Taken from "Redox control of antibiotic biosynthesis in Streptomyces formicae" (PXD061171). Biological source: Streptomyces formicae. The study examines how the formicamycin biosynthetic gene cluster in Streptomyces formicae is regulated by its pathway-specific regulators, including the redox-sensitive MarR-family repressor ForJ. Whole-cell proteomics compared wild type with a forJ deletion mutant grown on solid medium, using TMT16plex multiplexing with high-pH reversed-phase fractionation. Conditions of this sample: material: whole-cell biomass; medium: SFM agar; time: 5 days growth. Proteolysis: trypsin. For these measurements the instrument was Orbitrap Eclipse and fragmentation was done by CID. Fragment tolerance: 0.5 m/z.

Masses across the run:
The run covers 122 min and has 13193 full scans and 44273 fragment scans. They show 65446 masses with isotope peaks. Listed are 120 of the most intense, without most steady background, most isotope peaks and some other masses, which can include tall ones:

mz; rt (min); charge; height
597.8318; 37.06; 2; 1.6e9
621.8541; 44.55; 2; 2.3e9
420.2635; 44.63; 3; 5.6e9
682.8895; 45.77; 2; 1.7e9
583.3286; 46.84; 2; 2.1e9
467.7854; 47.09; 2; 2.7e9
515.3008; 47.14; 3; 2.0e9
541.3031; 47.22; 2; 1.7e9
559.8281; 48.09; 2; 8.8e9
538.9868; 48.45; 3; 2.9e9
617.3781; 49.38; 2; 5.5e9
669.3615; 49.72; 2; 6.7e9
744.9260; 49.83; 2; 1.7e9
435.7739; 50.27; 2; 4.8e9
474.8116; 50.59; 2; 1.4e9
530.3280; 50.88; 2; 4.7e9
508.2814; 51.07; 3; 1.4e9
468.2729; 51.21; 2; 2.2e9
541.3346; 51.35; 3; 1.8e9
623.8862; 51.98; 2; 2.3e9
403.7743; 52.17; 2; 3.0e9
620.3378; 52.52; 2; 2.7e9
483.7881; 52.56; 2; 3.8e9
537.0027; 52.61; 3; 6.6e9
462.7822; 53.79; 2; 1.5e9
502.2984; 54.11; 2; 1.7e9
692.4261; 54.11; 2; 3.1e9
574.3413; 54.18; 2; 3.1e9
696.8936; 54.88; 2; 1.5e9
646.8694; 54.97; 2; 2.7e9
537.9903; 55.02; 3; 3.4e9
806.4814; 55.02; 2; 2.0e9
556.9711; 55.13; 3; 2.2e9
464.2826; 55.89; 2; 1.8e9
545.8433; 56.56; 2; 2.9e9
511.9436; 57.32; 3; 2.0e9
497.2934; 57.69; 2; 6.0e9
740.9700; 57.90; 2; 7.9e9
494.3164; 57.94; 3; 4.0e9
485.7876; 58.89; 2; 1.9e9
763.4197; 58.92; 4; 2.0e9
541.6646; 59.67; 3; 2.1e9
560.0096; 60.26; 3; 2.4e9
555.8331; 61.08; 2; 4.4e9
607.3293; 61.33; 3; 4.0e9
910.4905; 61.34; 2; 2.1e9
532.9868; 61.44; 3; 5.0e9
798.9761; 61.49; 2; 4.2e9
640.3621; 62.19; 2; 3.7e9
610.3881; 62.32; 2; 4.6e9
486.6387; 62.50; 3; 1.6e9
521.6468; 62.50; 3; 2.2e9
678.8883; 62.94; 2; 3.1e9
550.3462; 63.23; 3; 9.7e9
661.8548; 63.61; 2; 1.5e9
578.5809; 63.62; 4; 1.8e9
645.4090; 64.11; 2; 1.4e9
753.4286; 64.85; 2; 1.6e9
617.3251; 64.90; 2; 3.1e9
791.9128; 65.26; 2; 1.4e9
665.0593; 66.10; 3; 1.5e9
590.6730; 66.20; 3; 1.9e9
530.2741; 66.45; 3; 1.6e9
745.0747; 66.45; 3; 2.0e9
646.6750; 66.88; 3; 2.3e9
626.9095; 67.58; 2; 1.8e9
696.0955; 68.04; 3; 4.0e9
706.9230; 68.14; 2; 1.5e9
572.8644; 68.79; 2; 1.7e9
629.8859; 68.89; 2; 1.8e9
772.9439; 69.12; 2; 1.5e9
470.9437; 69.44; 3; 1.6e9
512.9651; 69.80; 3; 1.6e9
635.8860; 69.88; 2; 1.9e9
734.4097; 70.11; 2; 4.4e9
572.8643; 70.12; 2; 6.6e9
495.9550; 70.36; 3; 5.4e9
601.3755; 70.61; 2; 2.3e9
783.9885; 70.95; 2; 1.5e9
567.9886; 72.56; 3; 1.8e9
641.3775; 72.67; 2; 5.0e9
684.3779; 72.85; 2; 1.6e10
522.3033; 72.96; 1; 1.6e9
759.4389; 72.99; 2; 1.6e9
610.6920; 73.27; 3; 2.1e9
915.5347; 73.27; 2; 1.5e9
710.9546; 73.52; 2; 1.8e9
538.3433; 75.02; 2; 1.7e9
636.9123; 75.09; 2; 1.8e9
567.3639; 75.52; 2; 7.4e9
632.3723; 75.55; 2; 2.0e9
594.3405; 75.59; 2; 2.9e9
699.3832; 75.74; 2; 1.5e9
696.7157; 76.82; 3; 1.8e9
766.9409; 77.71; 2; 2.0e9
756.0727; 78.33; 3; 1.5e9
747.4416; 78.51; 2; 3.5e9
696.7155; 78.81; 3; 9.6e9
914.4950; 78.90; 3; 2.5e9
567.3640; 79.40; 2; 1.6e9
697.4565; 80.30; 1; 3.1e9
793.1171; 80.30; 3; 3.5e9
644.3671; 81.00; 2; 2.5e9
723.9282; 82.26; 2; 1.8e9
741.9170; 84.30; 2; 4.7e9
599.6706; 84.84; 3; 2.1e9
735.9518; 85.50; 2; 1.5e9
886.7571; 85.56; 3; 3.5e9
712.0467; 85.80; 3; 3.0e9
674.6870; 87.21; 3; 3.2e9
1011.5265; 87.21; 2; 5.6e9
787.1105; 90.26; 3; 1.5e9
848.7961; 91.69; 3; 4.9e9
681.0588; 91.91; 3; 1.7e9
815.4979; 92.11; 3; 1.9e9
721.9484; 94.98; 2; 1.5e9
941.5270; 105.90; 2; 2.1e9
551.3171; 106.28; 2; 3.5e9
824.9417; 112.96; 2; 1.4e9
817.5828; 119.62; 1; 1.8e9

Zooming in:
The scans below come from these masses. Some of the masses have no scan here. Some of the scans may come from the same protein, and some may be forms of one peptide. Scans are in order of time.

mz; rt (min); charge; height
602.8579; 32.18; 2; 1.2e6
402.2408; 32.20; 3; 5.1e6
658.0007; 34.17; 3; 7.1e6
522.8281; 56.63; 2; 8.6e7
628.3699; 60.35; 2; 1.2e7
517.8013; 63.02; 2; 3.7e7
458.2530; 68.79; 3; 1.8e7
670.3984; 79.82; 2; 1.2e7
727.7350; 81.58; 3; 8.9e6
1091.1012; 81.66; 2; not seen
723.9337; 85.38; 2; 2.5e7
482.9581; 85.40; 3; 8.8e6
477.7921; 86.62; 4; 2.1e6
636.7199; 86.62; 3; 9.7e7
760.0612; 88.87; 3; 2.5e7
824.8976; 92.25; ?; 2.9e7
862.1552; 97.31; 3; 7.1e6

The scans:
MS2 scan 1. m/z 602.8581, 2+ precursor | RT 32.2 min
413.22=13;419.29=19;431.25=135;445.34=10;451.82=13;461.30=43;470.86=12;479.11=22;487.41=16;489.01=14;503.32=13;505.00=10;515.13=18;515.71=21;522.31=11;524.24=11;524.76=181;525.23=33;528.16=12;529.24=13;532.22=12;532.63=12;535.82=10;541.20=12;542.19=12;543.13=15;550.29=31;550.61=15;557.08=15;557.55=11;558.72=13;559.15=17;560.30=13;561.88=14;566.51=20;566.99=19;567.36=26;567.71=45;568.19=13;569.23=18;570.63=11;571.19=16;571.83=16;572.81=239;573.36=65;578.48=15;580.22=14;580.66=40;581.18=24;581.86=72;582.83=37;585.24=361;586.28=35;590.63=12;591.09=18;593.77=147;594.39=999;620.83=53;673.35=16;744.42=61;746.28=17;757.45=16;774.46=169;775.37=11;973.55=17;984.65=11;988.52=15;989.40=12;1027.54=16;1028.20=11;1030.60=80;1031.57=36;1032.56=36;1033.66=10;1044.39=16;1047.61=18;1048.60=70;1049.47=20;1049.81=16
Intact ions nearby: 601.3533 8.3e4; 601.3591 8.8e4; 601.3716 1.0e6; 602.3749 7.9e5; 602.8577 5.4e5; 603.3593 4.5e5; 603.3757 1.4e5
Assignments: y4 (431.25) | y7 (744.42) | b1 (461.30) | b4 (774.46) | b7 (1030.60) | prec-H2O^2+ (593.77) | b4 M+1 (775.37) | b7 M+1 (1031.57)
Top hit: [TMTpro]-RAIEQAGR (near certain)
Protein: Ribose ABC transporter, periplasmic ribose-binding protein RbsB (KY5_6928, A0A291QKB2)

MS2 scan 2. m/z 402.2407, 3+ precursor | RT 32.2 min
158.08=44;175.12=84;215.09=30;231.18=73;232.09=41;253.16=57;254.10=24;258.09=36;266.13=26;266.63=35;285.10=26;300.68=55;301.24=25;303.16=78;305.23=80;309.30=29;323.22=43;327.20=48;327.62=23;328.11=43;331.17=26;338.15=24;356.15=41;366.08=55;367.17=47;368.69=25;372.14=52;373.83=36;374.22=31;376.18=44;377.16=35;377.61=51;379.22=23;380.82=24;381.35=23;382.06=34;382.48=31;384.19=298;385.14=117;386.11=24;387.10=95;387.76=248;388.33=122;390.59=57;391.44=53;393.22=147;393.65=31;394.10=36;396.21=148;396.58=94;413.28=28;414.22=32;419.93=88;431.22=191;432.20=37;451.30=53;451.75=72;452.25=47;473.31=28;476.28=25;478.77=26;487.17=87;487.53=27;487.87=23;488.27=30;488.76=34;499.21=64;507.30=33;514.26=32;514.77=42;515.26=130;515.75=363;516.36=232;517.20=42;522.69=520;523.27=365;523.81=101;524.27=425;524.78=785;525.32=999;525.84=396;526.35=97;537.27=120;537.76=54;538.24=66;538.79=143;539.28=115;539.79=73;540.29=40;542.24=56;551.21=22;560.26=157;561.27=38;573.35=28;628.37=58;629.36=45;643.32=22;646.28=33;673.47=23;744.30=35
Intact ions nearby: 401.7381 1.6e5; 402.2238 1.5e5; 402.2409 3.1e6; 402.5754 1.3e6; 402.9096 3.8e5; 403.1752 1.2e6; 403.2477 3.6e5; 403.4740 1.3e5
Assignments: y1 (175.12) | y3 (303.16) | y4 (431.22) | y5 (560.26) | y7 (744.30) | b4^2+ (387.76) | b6^2+ (487.17) | b7^2+ (515.75) | b2-NH3 (515.26) | prec-H2O^3+ (396.21) | y4 M+1 (432.20) | y5 M+1 (561.27)
Top hit: [TMTpro]-RAIEQAGR (near certain)
Protein: Ribose ABC transporter, periplasmic ribose-binding protein RbsB (KY5_6928, A0A291QKB2)

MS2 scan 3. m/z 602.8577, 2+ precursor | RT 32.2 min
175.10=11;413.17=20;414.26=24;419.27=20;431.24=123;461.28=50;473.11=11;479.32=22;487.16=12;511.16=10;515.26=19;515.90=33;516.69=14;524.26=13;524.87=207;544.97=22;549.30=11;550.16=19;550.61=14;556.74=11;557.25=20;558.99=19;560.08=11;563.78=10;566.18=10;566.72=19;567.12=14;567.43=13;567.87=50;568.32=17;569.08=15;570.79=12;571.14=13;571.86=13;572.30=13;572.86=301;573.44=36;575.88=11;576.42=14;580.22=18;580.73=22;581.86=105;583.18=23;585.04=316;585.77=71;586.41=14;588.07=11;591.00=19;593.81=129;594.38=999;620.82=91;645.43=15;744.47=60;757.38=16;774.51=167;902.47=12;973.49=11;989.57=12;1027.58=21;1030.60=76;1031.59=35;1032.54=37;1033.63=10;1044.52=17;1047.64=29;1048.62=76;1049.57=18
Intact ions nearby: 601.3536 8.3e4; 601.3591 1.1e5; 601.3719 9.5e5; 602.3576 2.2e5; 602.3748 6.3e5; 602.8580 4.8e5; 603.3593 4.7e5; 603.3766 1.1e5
Same neutral mass as scan 2, in a different charge state and at about the same time. The peaks in common include that scan's b7^2+, y4 and y7.
Assignments: y4 (431.24) | y7 (744.47) | b1 (461.28) | b4 (774.51) | b7 (1030.60) | b7^2+ (515.90) | y4-H2O (413.17) | y4-NH3 (414.26) | prec-H2O^2+ (593.81) | b7 M+1 (1031.59)
Top hit: [TMTpro]-RAIEQAGR (near certain)
Protein: Ribose ABC transporter, periplasmic ribose-binding protein RbsB (KY5_6928, A0A291QKB2)

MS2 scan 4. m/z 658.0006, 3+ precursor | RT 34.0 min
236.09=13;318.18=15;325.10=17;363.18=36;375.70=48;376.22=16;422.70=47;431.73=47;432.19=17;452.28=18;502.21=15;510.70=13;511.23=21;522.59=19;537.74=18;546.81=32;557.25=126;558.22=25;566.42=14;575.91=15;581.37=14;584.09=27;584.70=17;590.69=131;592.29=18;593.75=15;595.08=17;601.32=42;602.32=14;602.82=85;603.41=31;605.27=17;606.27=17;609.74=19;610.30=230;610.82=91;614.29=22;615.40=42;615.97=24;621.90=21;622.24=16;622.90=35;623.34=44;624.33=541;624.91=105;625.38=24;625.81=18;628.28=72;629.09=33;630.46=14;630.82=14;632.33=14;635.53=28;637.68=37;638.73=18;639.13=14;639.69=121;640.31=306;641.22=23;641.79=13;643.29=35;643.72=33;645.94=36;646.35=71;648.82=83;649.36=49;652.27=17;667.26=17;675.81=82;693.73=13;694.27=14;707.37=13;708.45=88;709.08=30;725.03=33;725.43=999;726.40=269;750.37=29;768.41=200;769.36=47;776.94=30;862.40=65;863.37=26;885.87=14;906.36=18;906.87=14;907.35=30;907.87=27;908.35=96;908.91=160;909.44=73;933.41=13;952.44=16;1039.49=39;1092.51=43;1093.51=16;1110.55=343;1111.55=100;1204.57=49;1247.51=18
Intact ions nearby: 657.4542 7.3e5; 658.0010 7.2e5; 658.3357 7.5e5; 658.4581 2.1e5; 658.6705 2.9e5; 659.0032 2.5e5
Assignments: y5 (557.25) | y6 (628.28) | y7 (725.43) | y7^2+ (363.18) | y8 (862.40) | y8^2+ (431.73) | y12 (1204.57) | y12^2+ (602.82) | b4 (768.41) | b7 (1039.49) | b8 (1110.55) | b9^2+ (624.33) | b11^2+ (708.45) | b14^3+ (590.69) | y6-H2O (610.30) | y8-H2O^2+ (422.70) | b3-H2O (649.36) | b4-H2O (750.37) | b8-H2O (1092.51) | b8-H2O^2+ (546.81) | y5 M+1 (558.22) | y6 M+1 (629.09) | y7 M+1 (726.40) | b4 M+1 (769.36) | y8 M+1 (863.37) | b8-H2O M+1 (1093.51) | b8 M+1 (1111.55)
Top hit: [TMTpro]-TC[Carbamidomethyl]TTPSSAHPAPTRPS (near certain)
Protein: Carrier domain-containing protein (KY5_2298c, A0A291Q723)

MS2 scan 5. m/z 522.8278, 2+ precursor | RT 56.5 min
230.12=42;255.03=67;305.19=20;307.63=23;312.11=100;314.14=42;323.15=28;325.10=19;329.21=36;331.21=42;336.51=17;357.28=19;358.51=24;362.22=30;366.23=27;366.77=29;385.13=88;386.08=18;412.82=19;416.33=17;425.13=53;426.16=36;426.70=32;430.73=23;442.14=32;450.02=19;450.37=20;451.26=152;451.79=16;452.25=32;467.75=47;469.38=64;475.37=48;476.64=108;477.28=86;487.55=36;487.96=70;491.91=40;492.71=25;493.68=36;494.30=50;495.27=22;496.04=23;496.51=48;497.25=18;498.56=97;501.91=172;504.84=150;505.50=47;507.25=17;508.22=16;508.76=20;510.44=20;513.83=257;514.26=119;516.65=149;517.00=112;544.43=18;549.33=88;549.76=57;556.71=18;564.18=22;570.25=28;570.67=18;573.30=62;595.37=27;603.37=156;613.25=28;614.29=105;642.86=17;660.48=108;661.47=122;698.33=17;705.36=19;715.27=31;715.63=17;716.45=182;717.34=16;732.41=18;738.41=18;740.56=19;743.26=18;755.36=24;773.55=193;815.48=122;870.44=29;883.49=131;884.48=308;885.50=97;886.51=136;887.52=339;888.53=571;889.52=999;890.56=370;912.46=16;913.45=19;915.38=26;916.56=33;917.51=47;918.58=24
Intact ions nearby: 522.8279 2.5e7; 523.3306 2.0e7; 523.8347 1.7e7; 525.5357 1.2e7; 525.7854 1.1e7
Assignments: y3 (329.21) | y5 (570.25) | b1 (362.22) | b2 (475.37) | b3 (603.37) | b4 (716.45) | b5 (773.55) | b6 (870.44) | y3-NH3 (312.11) | prec-H2O^2+ (513.83) | b4 M+1 (717.34)
Top hit: [TMTpro]-GIQLGPR (likely) or [TMTpro]-GLQLGPR (long shot)
Protein: Carrier domain-containing protein (KY5_2298c, A0A291Q723)

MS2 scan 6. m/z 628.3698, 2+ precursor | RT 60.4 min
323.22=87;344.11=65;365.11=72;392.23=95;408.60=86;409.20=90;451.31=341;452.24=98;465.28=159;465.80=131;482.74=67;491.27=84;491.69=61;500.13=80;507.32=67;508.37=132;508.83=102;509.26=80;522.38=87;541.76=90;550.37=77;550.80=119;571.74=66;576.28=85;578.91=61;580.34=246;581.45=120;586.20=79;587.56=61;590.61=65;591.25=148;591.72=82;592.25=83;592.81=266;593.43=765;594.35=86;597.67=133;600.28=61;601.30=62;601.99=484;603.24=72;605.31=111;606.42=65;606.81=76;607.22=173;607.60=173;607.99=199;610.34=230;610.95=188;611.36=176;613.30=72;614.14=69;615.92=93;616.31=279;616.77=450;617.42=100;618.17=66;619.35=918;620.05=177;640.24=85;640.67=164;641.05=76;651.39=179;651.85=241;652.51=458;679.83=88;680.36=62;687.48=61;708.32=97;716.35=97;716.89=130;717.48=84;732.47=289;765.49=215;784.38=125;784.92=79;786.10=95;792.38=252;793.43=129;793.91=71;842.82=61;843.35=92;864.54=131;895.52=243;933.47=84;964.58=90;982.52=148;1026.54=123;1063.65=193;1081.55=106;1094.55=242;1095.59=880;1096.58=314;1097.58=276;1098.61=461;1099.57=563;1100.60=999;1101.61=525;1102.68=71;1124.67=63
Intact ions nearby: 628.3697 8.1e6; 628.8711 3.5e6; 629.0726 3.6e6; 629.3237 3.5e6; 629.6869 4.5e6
Assignments: y6 (765.49) | y7 (864.54) | b1 (392.23) | b2 (491.27) | b4 (732.47) | b5 (895.52) | b6 (982.52) | b7 (1081.55) | y3-NH3 (344.11) | y4-NH3 (507.32) | b3-H2O (601.30) | b6-H2O (964.58) | b7-H2O (1063.65) | a3 (591.25)
Top hit: [TMTpro]-SVQLYSVR (very likely)
Protein: Xylose isomerase domain protein TIM barrel (KY5_0819, A0A291Q2X0)

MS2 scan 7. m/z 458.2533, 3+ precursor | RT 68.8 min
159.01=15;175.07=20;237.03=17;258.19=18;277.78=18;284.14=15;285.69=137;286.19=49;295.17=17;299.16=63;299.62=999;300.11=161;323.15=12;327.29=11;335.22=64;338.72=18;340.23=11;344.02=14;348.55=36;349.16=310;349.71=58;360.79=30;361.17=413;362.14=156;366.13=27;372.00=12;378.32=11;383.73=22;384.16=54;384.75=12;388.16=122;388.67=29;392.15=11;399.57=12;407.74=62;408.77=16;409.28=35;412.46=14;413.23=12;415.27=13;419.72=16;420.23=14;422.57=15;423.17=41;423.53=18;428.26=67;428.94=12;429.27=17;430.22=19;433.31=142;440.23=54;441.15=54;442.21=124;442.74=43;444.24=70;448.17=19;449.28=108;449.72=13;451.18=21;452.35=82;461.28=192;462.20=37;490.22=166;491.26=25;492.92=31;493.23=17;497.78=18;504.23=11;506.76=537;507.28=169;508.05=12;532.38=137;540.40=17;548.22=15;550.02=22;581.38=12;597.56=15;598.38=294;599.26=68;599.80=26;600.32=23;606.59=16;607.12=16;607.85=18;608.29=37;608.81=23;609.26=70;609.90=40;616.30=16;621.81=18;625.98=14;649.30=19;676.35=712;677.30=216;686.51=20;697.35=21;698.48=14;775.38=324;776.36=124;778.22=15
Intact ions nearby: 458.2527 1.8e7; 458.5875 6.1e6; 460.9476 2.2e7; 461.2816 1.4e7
Assignments: y2 (361.17) | y3 (490.22) | y4 (676.35) | y5 (775.38) | y5^2+ (388.16) | b2 (461.28) | b3 (598.38) | b3^2+ (299.62) | b4 (697.35) | b4^2+ (349.16) | b5^2+ (442.21) | b6^2+ (507.28) | b7^2+ (599.80) | a2 or b5-H2O^2+ (433.31) | prec-H2O^3+ (452.35) | b2 M+1 (462.20) | y3 M+1 (491.26) | b3 M+1 (599.26) | y4 M+1 (677.30) | y5 M+1 (776.36)
Top hit: [TMTpro]-GVHVWEWR (near certain)
Protein: Carrier domain-containing protein (KY5_2298c, A0A291Q723)

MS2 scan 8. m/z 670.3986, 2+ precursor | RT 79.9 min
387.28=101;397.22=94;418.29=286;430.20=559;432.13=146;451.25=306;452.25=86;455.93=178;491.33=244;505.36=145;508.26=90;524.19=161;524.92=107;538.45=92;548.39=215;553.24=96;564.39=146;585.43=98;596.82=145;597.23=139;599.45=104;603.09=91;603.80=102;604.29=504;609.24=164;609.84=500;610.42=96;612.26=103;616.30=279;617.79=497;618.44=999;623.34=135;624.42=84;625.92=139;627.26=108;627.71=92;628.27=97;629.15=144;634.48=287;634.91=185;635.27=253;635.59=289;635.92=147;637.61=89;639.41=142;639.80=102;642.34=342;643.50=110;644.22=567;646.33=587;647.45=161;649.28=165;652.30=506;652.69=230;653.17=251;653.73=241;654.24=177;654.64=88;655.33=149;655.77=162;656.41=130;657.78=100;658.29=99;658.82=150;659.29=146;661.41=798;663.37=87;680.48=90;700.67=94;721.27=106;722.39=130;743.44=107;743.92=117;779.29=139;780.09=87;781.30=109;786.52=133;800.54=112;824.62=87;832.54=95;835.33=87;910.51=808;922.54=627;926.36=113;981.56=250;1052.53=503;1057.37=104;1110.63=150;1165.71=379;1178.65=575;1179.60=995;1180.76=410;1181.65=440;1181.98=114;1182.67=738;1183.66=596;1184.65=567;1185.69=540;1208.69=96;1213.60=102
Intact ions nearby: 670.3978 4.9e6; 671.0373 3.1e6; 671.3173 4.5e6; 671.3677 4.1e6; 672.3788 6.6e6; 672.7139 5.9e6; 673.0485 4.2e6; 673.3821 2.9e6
Assignments: y4 (430.20) | y6 (722.39) | y8 (922.54) | b1 (418.29) | b2 (505.36) | b3 (618.44) | b5 (910.51) | b6 (981.56) | b7 (1052.53) | b8 (1165.71) | prec-H2O^2+ (661.41)
Top hit: [TMTpro]-LSLYEAALR (near certain)
Protein: Transcriptional regulator, TetR family (KY5_2218, A0A291Q6U5)

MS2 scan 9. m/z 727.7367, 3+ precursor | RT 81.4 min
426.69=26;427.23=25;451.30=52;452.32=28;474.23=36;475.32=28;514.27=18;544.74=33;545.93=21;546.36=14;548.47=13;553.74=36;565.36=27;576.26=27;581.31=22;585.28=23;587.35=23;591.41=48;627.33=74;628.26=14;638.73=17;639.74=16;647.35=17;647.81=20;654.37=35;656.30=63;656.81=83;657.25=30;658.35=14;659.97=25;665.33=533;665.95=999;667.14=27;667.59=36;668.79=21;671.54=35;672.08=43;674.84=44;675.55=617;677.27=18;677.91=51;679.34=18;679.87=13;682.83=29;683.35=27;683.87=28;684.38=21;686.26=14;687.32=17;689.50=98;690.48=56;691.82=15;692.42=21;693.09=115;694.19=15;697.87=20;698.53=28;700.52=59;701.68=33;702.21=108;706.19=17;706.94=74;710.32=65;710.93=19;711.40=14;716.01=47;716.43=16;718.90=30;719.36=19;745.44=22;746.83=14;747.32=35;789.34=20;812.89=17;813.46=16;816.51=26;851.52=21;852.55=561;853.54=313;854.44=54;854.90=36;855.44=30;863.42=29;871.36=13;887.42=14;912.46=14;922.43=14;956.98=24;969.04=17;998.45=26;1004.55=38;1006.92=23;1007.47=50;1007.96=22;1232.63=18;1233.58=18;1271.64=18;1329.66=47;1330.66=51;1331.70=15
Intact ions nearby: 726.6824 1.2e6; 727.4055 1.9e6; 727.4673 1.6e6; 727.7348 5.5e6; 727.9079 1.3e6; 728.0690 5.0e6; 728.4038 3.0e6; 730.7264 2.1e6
Assignments: y4 (474.23) | y5 (587.35) | y7 (745.44) | y8 (816.51) | y13 (1329.66) | y13^2+ (665.33) | b3 (576.26) | b4 (689.50) | b5 (852.55) | y13-NH3^2+ or y13-H2O^2+ (656.81) | b4 M+1 (690.48) | b5 M+1 (853.54)
Top hit: [TMTpro]-ATVLYPPTM[Oxidation]AASAIDLAR (near certain)
Protein: Ribose ABC transporter, periplasmic ribose-binding protein RbsB (KY5_6928, A0A291QKB2)

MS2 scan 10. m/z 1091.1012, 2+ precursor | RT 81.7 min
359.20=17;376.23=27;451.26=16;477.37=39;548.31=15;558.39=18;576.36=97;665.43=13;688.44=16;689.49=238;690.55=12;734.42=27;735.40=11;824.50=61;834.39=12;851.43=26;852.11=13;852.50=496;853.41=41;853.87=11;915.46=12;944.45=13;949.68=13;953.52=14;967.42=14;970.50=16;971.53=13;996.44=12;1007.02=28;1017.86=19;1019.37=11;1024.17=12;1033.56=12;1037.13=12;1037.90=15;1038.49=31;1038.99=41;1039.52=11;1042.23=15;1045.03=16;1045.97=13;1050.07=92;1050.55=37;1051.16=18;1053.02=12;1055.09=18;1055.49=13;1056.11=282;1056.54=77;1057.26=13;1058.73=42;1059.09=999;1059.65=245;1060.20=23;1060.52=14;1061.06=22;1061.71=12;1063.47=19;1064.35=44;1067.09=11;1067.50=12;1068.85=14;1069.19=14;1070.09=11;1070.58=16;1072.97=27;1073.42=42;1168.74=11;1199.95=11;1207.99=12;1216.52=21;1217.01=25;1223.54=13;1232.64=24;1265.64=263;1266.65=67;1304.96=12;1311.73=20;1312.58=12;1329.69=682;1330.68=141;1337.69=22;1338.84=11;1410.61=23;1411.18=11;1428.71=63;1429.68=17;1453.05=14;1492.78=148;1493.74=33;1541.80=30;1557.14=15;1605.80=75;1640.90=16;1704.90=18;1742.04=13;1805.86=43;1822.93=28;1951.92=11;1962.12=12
Same neutral mass as scan 9, in a different charge state and at about the same time. The peaks in common include that scan's b3, b4, b5 and y13.
Assignments: y12 (1232.64) | y13 (1329.69) | y14 (1492.78) | y15 (1605.80) | y17 (1805.86) | b1 (376.23) | b2 (477.37) | b3 (576.36) | b4 (689.49) | b5 (852.50) | b15 (1822.93) | a5 (824.50) | a10 (1337.69) | b4 M+1 (690.55) | b5 M+1 (853.41) | y13 M+1 (1330.68) | y14 M+1 (1493.74)
Top hit: [TMTpro]-ATVLYPPTM[Oxidation]AASAIDLAR (very likely)
Protein: Ribose ABC transporter, periplasmic ribose-binding protein RbsB (KY5_6928, A0A291QKB2)

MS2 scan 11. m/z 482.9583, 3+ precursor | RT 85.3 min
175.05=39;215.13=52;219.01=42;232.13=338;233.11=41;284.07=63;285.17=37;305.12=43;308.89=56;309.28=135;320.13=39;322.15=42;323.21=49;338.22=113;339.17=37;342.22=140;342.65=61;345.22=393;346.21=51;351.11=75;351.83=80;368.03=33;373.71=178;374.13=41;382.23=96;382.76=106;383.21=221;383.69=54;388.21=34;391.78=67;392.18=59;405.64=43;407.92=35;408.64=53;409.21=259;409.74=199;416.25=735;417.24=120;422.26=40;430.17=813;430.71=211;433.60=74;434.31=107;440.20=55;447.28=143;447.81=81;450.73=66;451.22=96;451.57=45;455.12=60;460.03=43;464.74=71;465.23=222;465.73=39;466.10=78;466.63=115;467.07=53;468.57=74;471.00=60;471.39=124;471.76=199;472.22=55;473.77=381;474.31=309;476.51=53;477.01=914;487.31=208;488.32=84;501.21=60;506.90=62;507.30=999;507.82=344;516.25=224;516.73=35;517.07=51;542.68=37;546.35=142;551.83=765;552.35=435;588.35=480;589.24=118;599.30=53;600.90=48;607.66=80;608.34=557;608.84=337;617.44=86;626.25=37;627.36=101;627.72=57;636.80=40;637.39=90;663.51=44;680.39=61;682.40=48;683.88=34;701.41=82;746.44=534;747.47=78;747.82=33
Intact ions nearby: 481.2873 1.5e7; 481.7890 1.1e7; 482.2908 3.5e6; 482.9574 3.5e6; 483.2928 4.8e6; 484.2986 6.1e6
Assignments: y1 (175.05) | y2 (232.13) | y3 (345.22) | y4 (416.25) | y5 (487.31) | y6 (588.35) | y7 (701.41) | y9^2+ (451.22) | b3 (546.35) | b4 (617.44) | b5 (746.44) | b6^2+ (430.17) | b8^2+ (516.25) | b9^2+ (551.83) | b10^2+ (608.34) | b7-H2O^2+ (471.76) | b8-H2O^2+ (507.30) | a2 (447.28) | prec-H2O^3+ (477.01) | y4 M+1 (417.24) | y5 M+1 (488.32) | y6 M+1 (589.24) | b5 M+1 (747.47)
Top hit: [TMTpro]-AVAAELTAALGR (near certain)
Protein: Carrier domain-containing protein (KY5_2298c, A0A291Q723)

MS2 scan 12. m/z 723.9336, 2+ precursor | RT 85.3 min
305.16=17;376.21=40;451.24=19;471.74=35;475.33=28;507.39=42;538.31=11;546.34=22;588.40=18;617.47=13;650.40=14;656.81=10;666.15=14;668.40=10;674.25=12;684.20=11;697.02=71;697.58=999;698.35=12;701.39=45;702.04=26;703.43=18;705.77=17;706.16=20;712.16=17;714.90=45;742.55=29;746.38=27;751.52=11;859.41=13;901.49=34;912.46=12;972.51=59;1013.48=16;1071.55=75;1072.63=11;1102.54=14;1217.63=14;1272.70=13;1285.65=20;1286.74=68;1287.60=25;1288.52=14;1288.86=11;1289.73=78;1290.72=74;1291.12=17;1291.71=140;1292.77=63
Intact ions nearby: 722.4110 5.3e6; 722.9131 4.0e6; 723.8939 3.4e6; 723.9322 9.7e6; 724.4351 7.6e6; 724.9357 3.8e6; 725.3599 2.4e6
Same neutral mass as scan 11, in a different charge state and at about the same time. Recurring here: scan 11's b3, b5 and y7.
Assignments: y7 (701.39) | y9 (901.49) | y10 (972.51) | y11 (1071.55) | b1 (376.21) | b2 (475.33) | b3 (546.34) | b5 (746.38) | b11 (1272.70) | prec-H2O^2+ (714.90) | y11 M+1 (1072.63)
Top hit: [TMTpro]-AVAAELTAALGR (near certain)
Protein: Carrier domain-containing protein (KY5_2298c, A0A291Q723)

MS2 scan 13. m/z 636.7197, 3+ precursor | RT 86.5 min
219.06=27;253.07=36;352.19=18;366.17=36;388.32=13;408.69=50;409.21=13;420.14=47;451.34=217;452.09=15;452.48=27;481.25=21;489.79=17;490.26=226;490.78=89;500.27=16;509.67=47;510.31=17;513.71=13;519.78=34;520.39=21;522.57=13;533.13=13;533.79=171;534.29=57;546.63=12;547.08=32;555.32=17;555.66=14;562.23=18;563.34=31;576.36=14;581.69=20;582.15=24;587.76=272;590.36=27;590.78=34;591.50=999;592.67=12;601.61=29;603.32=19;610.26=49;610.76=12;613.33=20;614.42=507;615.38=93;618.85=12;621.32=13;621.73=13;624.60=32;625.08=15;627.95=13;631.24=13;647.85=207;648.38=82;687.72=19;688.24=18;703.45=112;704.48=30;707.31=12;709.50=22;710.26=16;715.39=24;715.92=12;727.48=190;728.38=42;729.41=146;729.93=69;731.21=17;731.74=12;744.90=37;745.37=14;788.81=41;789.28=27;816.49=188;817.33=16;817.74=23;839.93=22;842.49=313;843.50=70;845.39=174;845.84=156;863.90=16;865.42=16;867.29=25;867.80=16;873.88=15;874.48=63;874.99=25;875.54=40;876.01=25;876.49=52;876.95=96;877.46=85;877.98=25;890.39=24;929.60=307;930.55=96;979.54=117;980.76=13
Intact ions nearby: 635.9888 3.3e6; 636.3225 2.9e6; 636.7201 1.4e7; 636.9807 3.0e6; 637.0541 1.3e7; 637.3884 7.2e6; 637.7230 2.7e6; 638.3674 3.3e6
Assignments: y1 (451.34) | y2 (614.42) | y3 (727.48) | y4 (842.49) | y5 (979.54) | y5^2+ (490.26) | y6^2+ (547.08) | y10^2+ (744.90) | b3 (590.36) | b4 (703.45) | b5 (816.49) | b6 (929.60) | b7^2+ (533.79) | b8^2+ (591.50) | b9^2+ (647.85) | b10^2+ (729.41) | y3-H2O (709.50) | y2 M+1 (615.38) | b4 M+1 (704.48) | y3 M+1 (728.38) | b5 M+1 (817.33) | y4 M+1 (843.50) | b6 M+1 (930.55)
Top hit: [TMTpro]-DGIILLHDIYK[TMTpro] (near certain)
Protein: Deacetylase (Secreted protein) (KY5_6402c, A0A291QHY7)

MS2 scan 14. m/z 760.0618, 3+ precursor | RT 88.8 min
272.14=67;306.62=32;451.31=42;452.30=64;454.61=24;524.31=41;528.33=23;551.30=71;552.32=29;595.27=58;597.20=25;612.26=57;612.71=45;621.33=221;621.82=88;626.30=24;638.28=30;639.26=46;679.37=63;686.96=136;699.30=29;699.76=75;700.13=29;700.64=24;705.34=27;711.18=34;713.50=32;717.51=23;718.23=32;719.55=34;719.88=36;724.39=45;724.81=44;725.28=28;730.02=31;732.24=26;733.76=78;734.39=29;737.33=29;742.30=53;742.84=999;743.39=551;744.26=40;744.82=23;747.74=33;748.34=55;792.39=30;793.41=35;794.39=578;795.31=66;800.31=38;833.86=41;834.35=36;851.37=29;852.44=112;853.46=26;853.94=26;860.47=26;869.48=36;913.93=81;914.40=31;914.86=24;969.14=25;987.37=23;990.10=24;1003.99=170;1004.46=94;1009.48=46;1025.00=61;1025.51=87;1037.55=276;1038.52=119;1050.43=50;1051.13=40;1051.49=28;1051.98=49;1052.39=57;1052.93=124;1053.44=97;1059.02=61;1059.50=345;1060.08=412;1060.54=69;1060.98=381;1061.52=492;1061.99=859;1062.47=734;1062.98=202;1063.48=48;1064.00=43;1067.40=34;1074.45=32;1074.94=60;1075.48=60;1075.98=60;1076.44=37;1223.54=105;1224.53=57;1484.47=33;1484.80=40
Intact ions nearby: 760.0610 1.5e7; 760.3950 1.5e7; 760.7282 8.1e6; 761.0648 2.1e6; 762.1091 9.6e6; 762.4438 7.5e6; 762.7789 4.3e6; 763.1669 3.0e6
Assignments: y2 (272.14) | y9^2+ (621.33) | y12 (1484.80) | y12^2+ (742.84) | y13^2+ (800.31) | y15^2+ (913.93) | b1 (452.30) | b2 (551.30) | b3 (679.37) | b4 (794.39) | b7 (1037.55) | b8 (1223.54) | b14^2+ (1003.99) | b15^2+ (1052.93) | y7-NH3 (852.44) | b2 M+1 (552.32) | b4 M+1 (795.31) | y7-NH3 M+1 (853.46) | b7 M+1 (1038.52) | b8 M+1 (1224.53)
Top hit: [TMTpro]-FVQDGGEWWQEALRPR (near certain)
Protein: Carrier domain-containing protein (KY5_2298c, A0A291Q723)

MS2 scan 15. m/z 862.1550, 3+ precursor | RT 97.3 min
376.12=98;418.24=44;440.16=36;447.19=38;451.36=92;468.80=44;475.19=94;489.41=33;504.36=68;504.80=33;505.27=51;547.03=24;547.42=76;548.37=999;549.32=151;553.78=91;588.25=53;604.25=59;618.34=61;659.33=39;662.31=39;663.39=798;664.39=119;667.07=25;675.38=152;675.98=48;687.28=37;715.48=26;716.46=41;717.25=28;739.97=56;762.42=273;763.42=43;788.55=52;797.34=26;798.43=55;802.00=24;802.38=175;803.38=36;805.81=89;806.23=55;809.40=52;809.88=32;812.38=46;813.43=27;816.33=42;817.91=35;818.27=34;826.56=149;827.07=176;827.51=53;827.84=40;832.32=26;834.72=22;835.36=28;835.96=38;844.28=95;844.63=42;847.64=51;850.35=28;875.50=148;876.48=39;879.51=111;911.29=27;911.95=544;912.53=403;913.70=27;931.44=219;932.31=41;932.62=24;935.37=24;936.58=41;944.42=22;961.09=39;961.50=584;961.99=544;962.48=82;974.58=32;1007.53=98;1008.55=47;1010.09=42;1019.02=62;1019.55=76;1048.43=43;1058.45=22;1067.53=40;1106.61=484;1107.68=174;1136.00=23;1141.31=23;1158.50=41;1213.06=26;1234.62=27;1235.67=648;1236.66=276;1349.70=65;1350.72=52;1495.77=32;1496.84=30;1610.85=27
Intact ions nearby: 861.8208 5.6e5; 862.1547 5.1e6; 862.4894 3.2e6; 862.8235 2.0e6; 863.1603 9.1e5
Assignments: y1 (451.36) | y2 (548.37) | y3 (663.39) | y4 (762.42) | y5 (875.50) | y6 (974.58) | y9 (1349.70) | y9^2+ (675.38) | b1 (418.24) | b2 (489.41) | b4 (659.33) | b5 (716.46) | b6 (879.51) | b7 (936.58) | b8 (1007.53) | b9 (1106.61) | b9^2+ (553.78) | b10 (1235.67) | b12 (1495.77) | b13 (1610.85) | b13^2+ (805.81) | b15^2+ (911.95) | b16^2+ (961.50) | b17^2+ (1019.02) | b18^2+ (1067.53) | y2 M+1 (549.32) | y3 M+1 (664.39) | y4 M+1 (763.42) | y5 M+1 (876.48) | b8 M+1 (1008.55) | b9 M+1 (1107.68) | b10 M+1 (1236.66) | y9 M+1 (1350.72) | b12 M+1 (1496.84)
Top hit: [TMTpro]-LAGLGYGAVEPYDVLVDPK[TMTpro] (near certain)
Protein: Xylose isomerase domain protein TIM barrel (KY5_0819, A0A291Q2X0)

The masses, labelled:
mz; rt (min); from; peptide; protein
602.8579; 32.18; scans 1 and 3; [TMTpro]-RAIEQAGR; Ribose ABC transporter, periplasmic ribose-binding protein RbsB (A0A291QKB2)
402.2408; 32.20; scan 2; [TMTpro]-RAIEQAGR; Ribose ABC transporter, periplasmic ribose-binding protein RbsB (A0A291QKB2)
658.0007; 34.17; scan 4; [TMTpro]-TC[Carbamidomethyl]TTPSSAHPAPTRPS; Carrier domain-containing protein (A0A291Q723)
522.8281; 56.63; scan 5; [TMTpro]-GIQLGPR (I or L uncertain); Carrier domain-containing protein (A0A291Q723)
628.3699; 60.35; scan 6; [TMTpro]-SVQLYSVR; Xylose isomerase domain protein TIM barrel (A0A291Q2X0)
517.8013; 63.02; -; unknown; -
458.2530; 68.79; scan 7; [TMTpro]-GVHVWEWR; Carrier domain-containing protein (A0A291Q723)
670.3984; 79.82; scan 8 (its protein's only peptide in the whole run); [TMTpro]-LSLYEAALR; Transcriptional regulator, TetR family (A0A291Q6U5) (rests on one peptide)
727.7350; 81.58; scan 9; [TMTpro]-ATVLYPPTM[Oxidation]AASAIDLAR; Ribose ABC transporter, periplasmic ribose-binding protein RbsB (A0A291QKB2)
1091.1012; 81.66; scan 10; [TMTpro]-ATVLYPPTM[Oxidation]AASAIDLAR; Ribose ABC transporter, periplasmic ribose-binding protein RbsB (A0A291QKB2)
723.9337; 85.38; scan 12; [TMTpro]-AVAAELTAALGR; Carrier domain-containing protein (A0A291Q723)
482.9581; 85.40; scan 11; [TMTpro]-AVAAELTAALGR; Carrier domain-containing protein (A0A291Q723)
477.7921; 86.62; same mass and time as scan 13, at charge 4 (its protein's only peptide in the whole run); [TMTpro]-DGIILLHDIYK[TMTpro]; Deacetylase (Secreted protein) (A0A291QHY7) (rests on one peptide)
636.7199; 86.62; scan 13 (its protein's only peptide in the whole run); [TMTpro]-DGIILLHDIYK[TMTpro]; Deacetylase (Secreted protein) (A0A291QHY7) (rests on one peptide)
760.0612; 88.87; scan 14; [TMTpro]-FVQDGGEWWQEALRPR; Carrier domain-containing protein (A0A291Q723)
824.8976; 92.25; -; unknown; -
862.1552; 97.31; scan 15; [TMTpro]-LAGLGYGAVEPYDVLVDPK[TMTpro]; Xylose isomerase domain protein TIM barrel (A0A291Q2X0)

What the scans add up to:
- Scans 1, 2, 3, 9 and 10: 2 peptides of Ribose ABC transporter, periplasmic ribose-binding protein RbsB (KY5_6928, A0A291QKB2). These scans cover residues 254-261 and 288-305 of its 346 residues.
- Scans 4, 5, 7, 11, 12 and 14: 5 peptides of Carrier domain-containing protein (KY5_2298c, A0A291Q723). These scans cover residues 171-177, 476-483, 929-944, 2272-2287 and 2543-2554 of its 2641 residues.
- Scans 6 and 15: 2 peptides of Xylose isomerase domain protein TIM barrel (KY5_0819, A0A291Q2X0). These scans cover residues 6-13 and 27-45 of its 256 residues.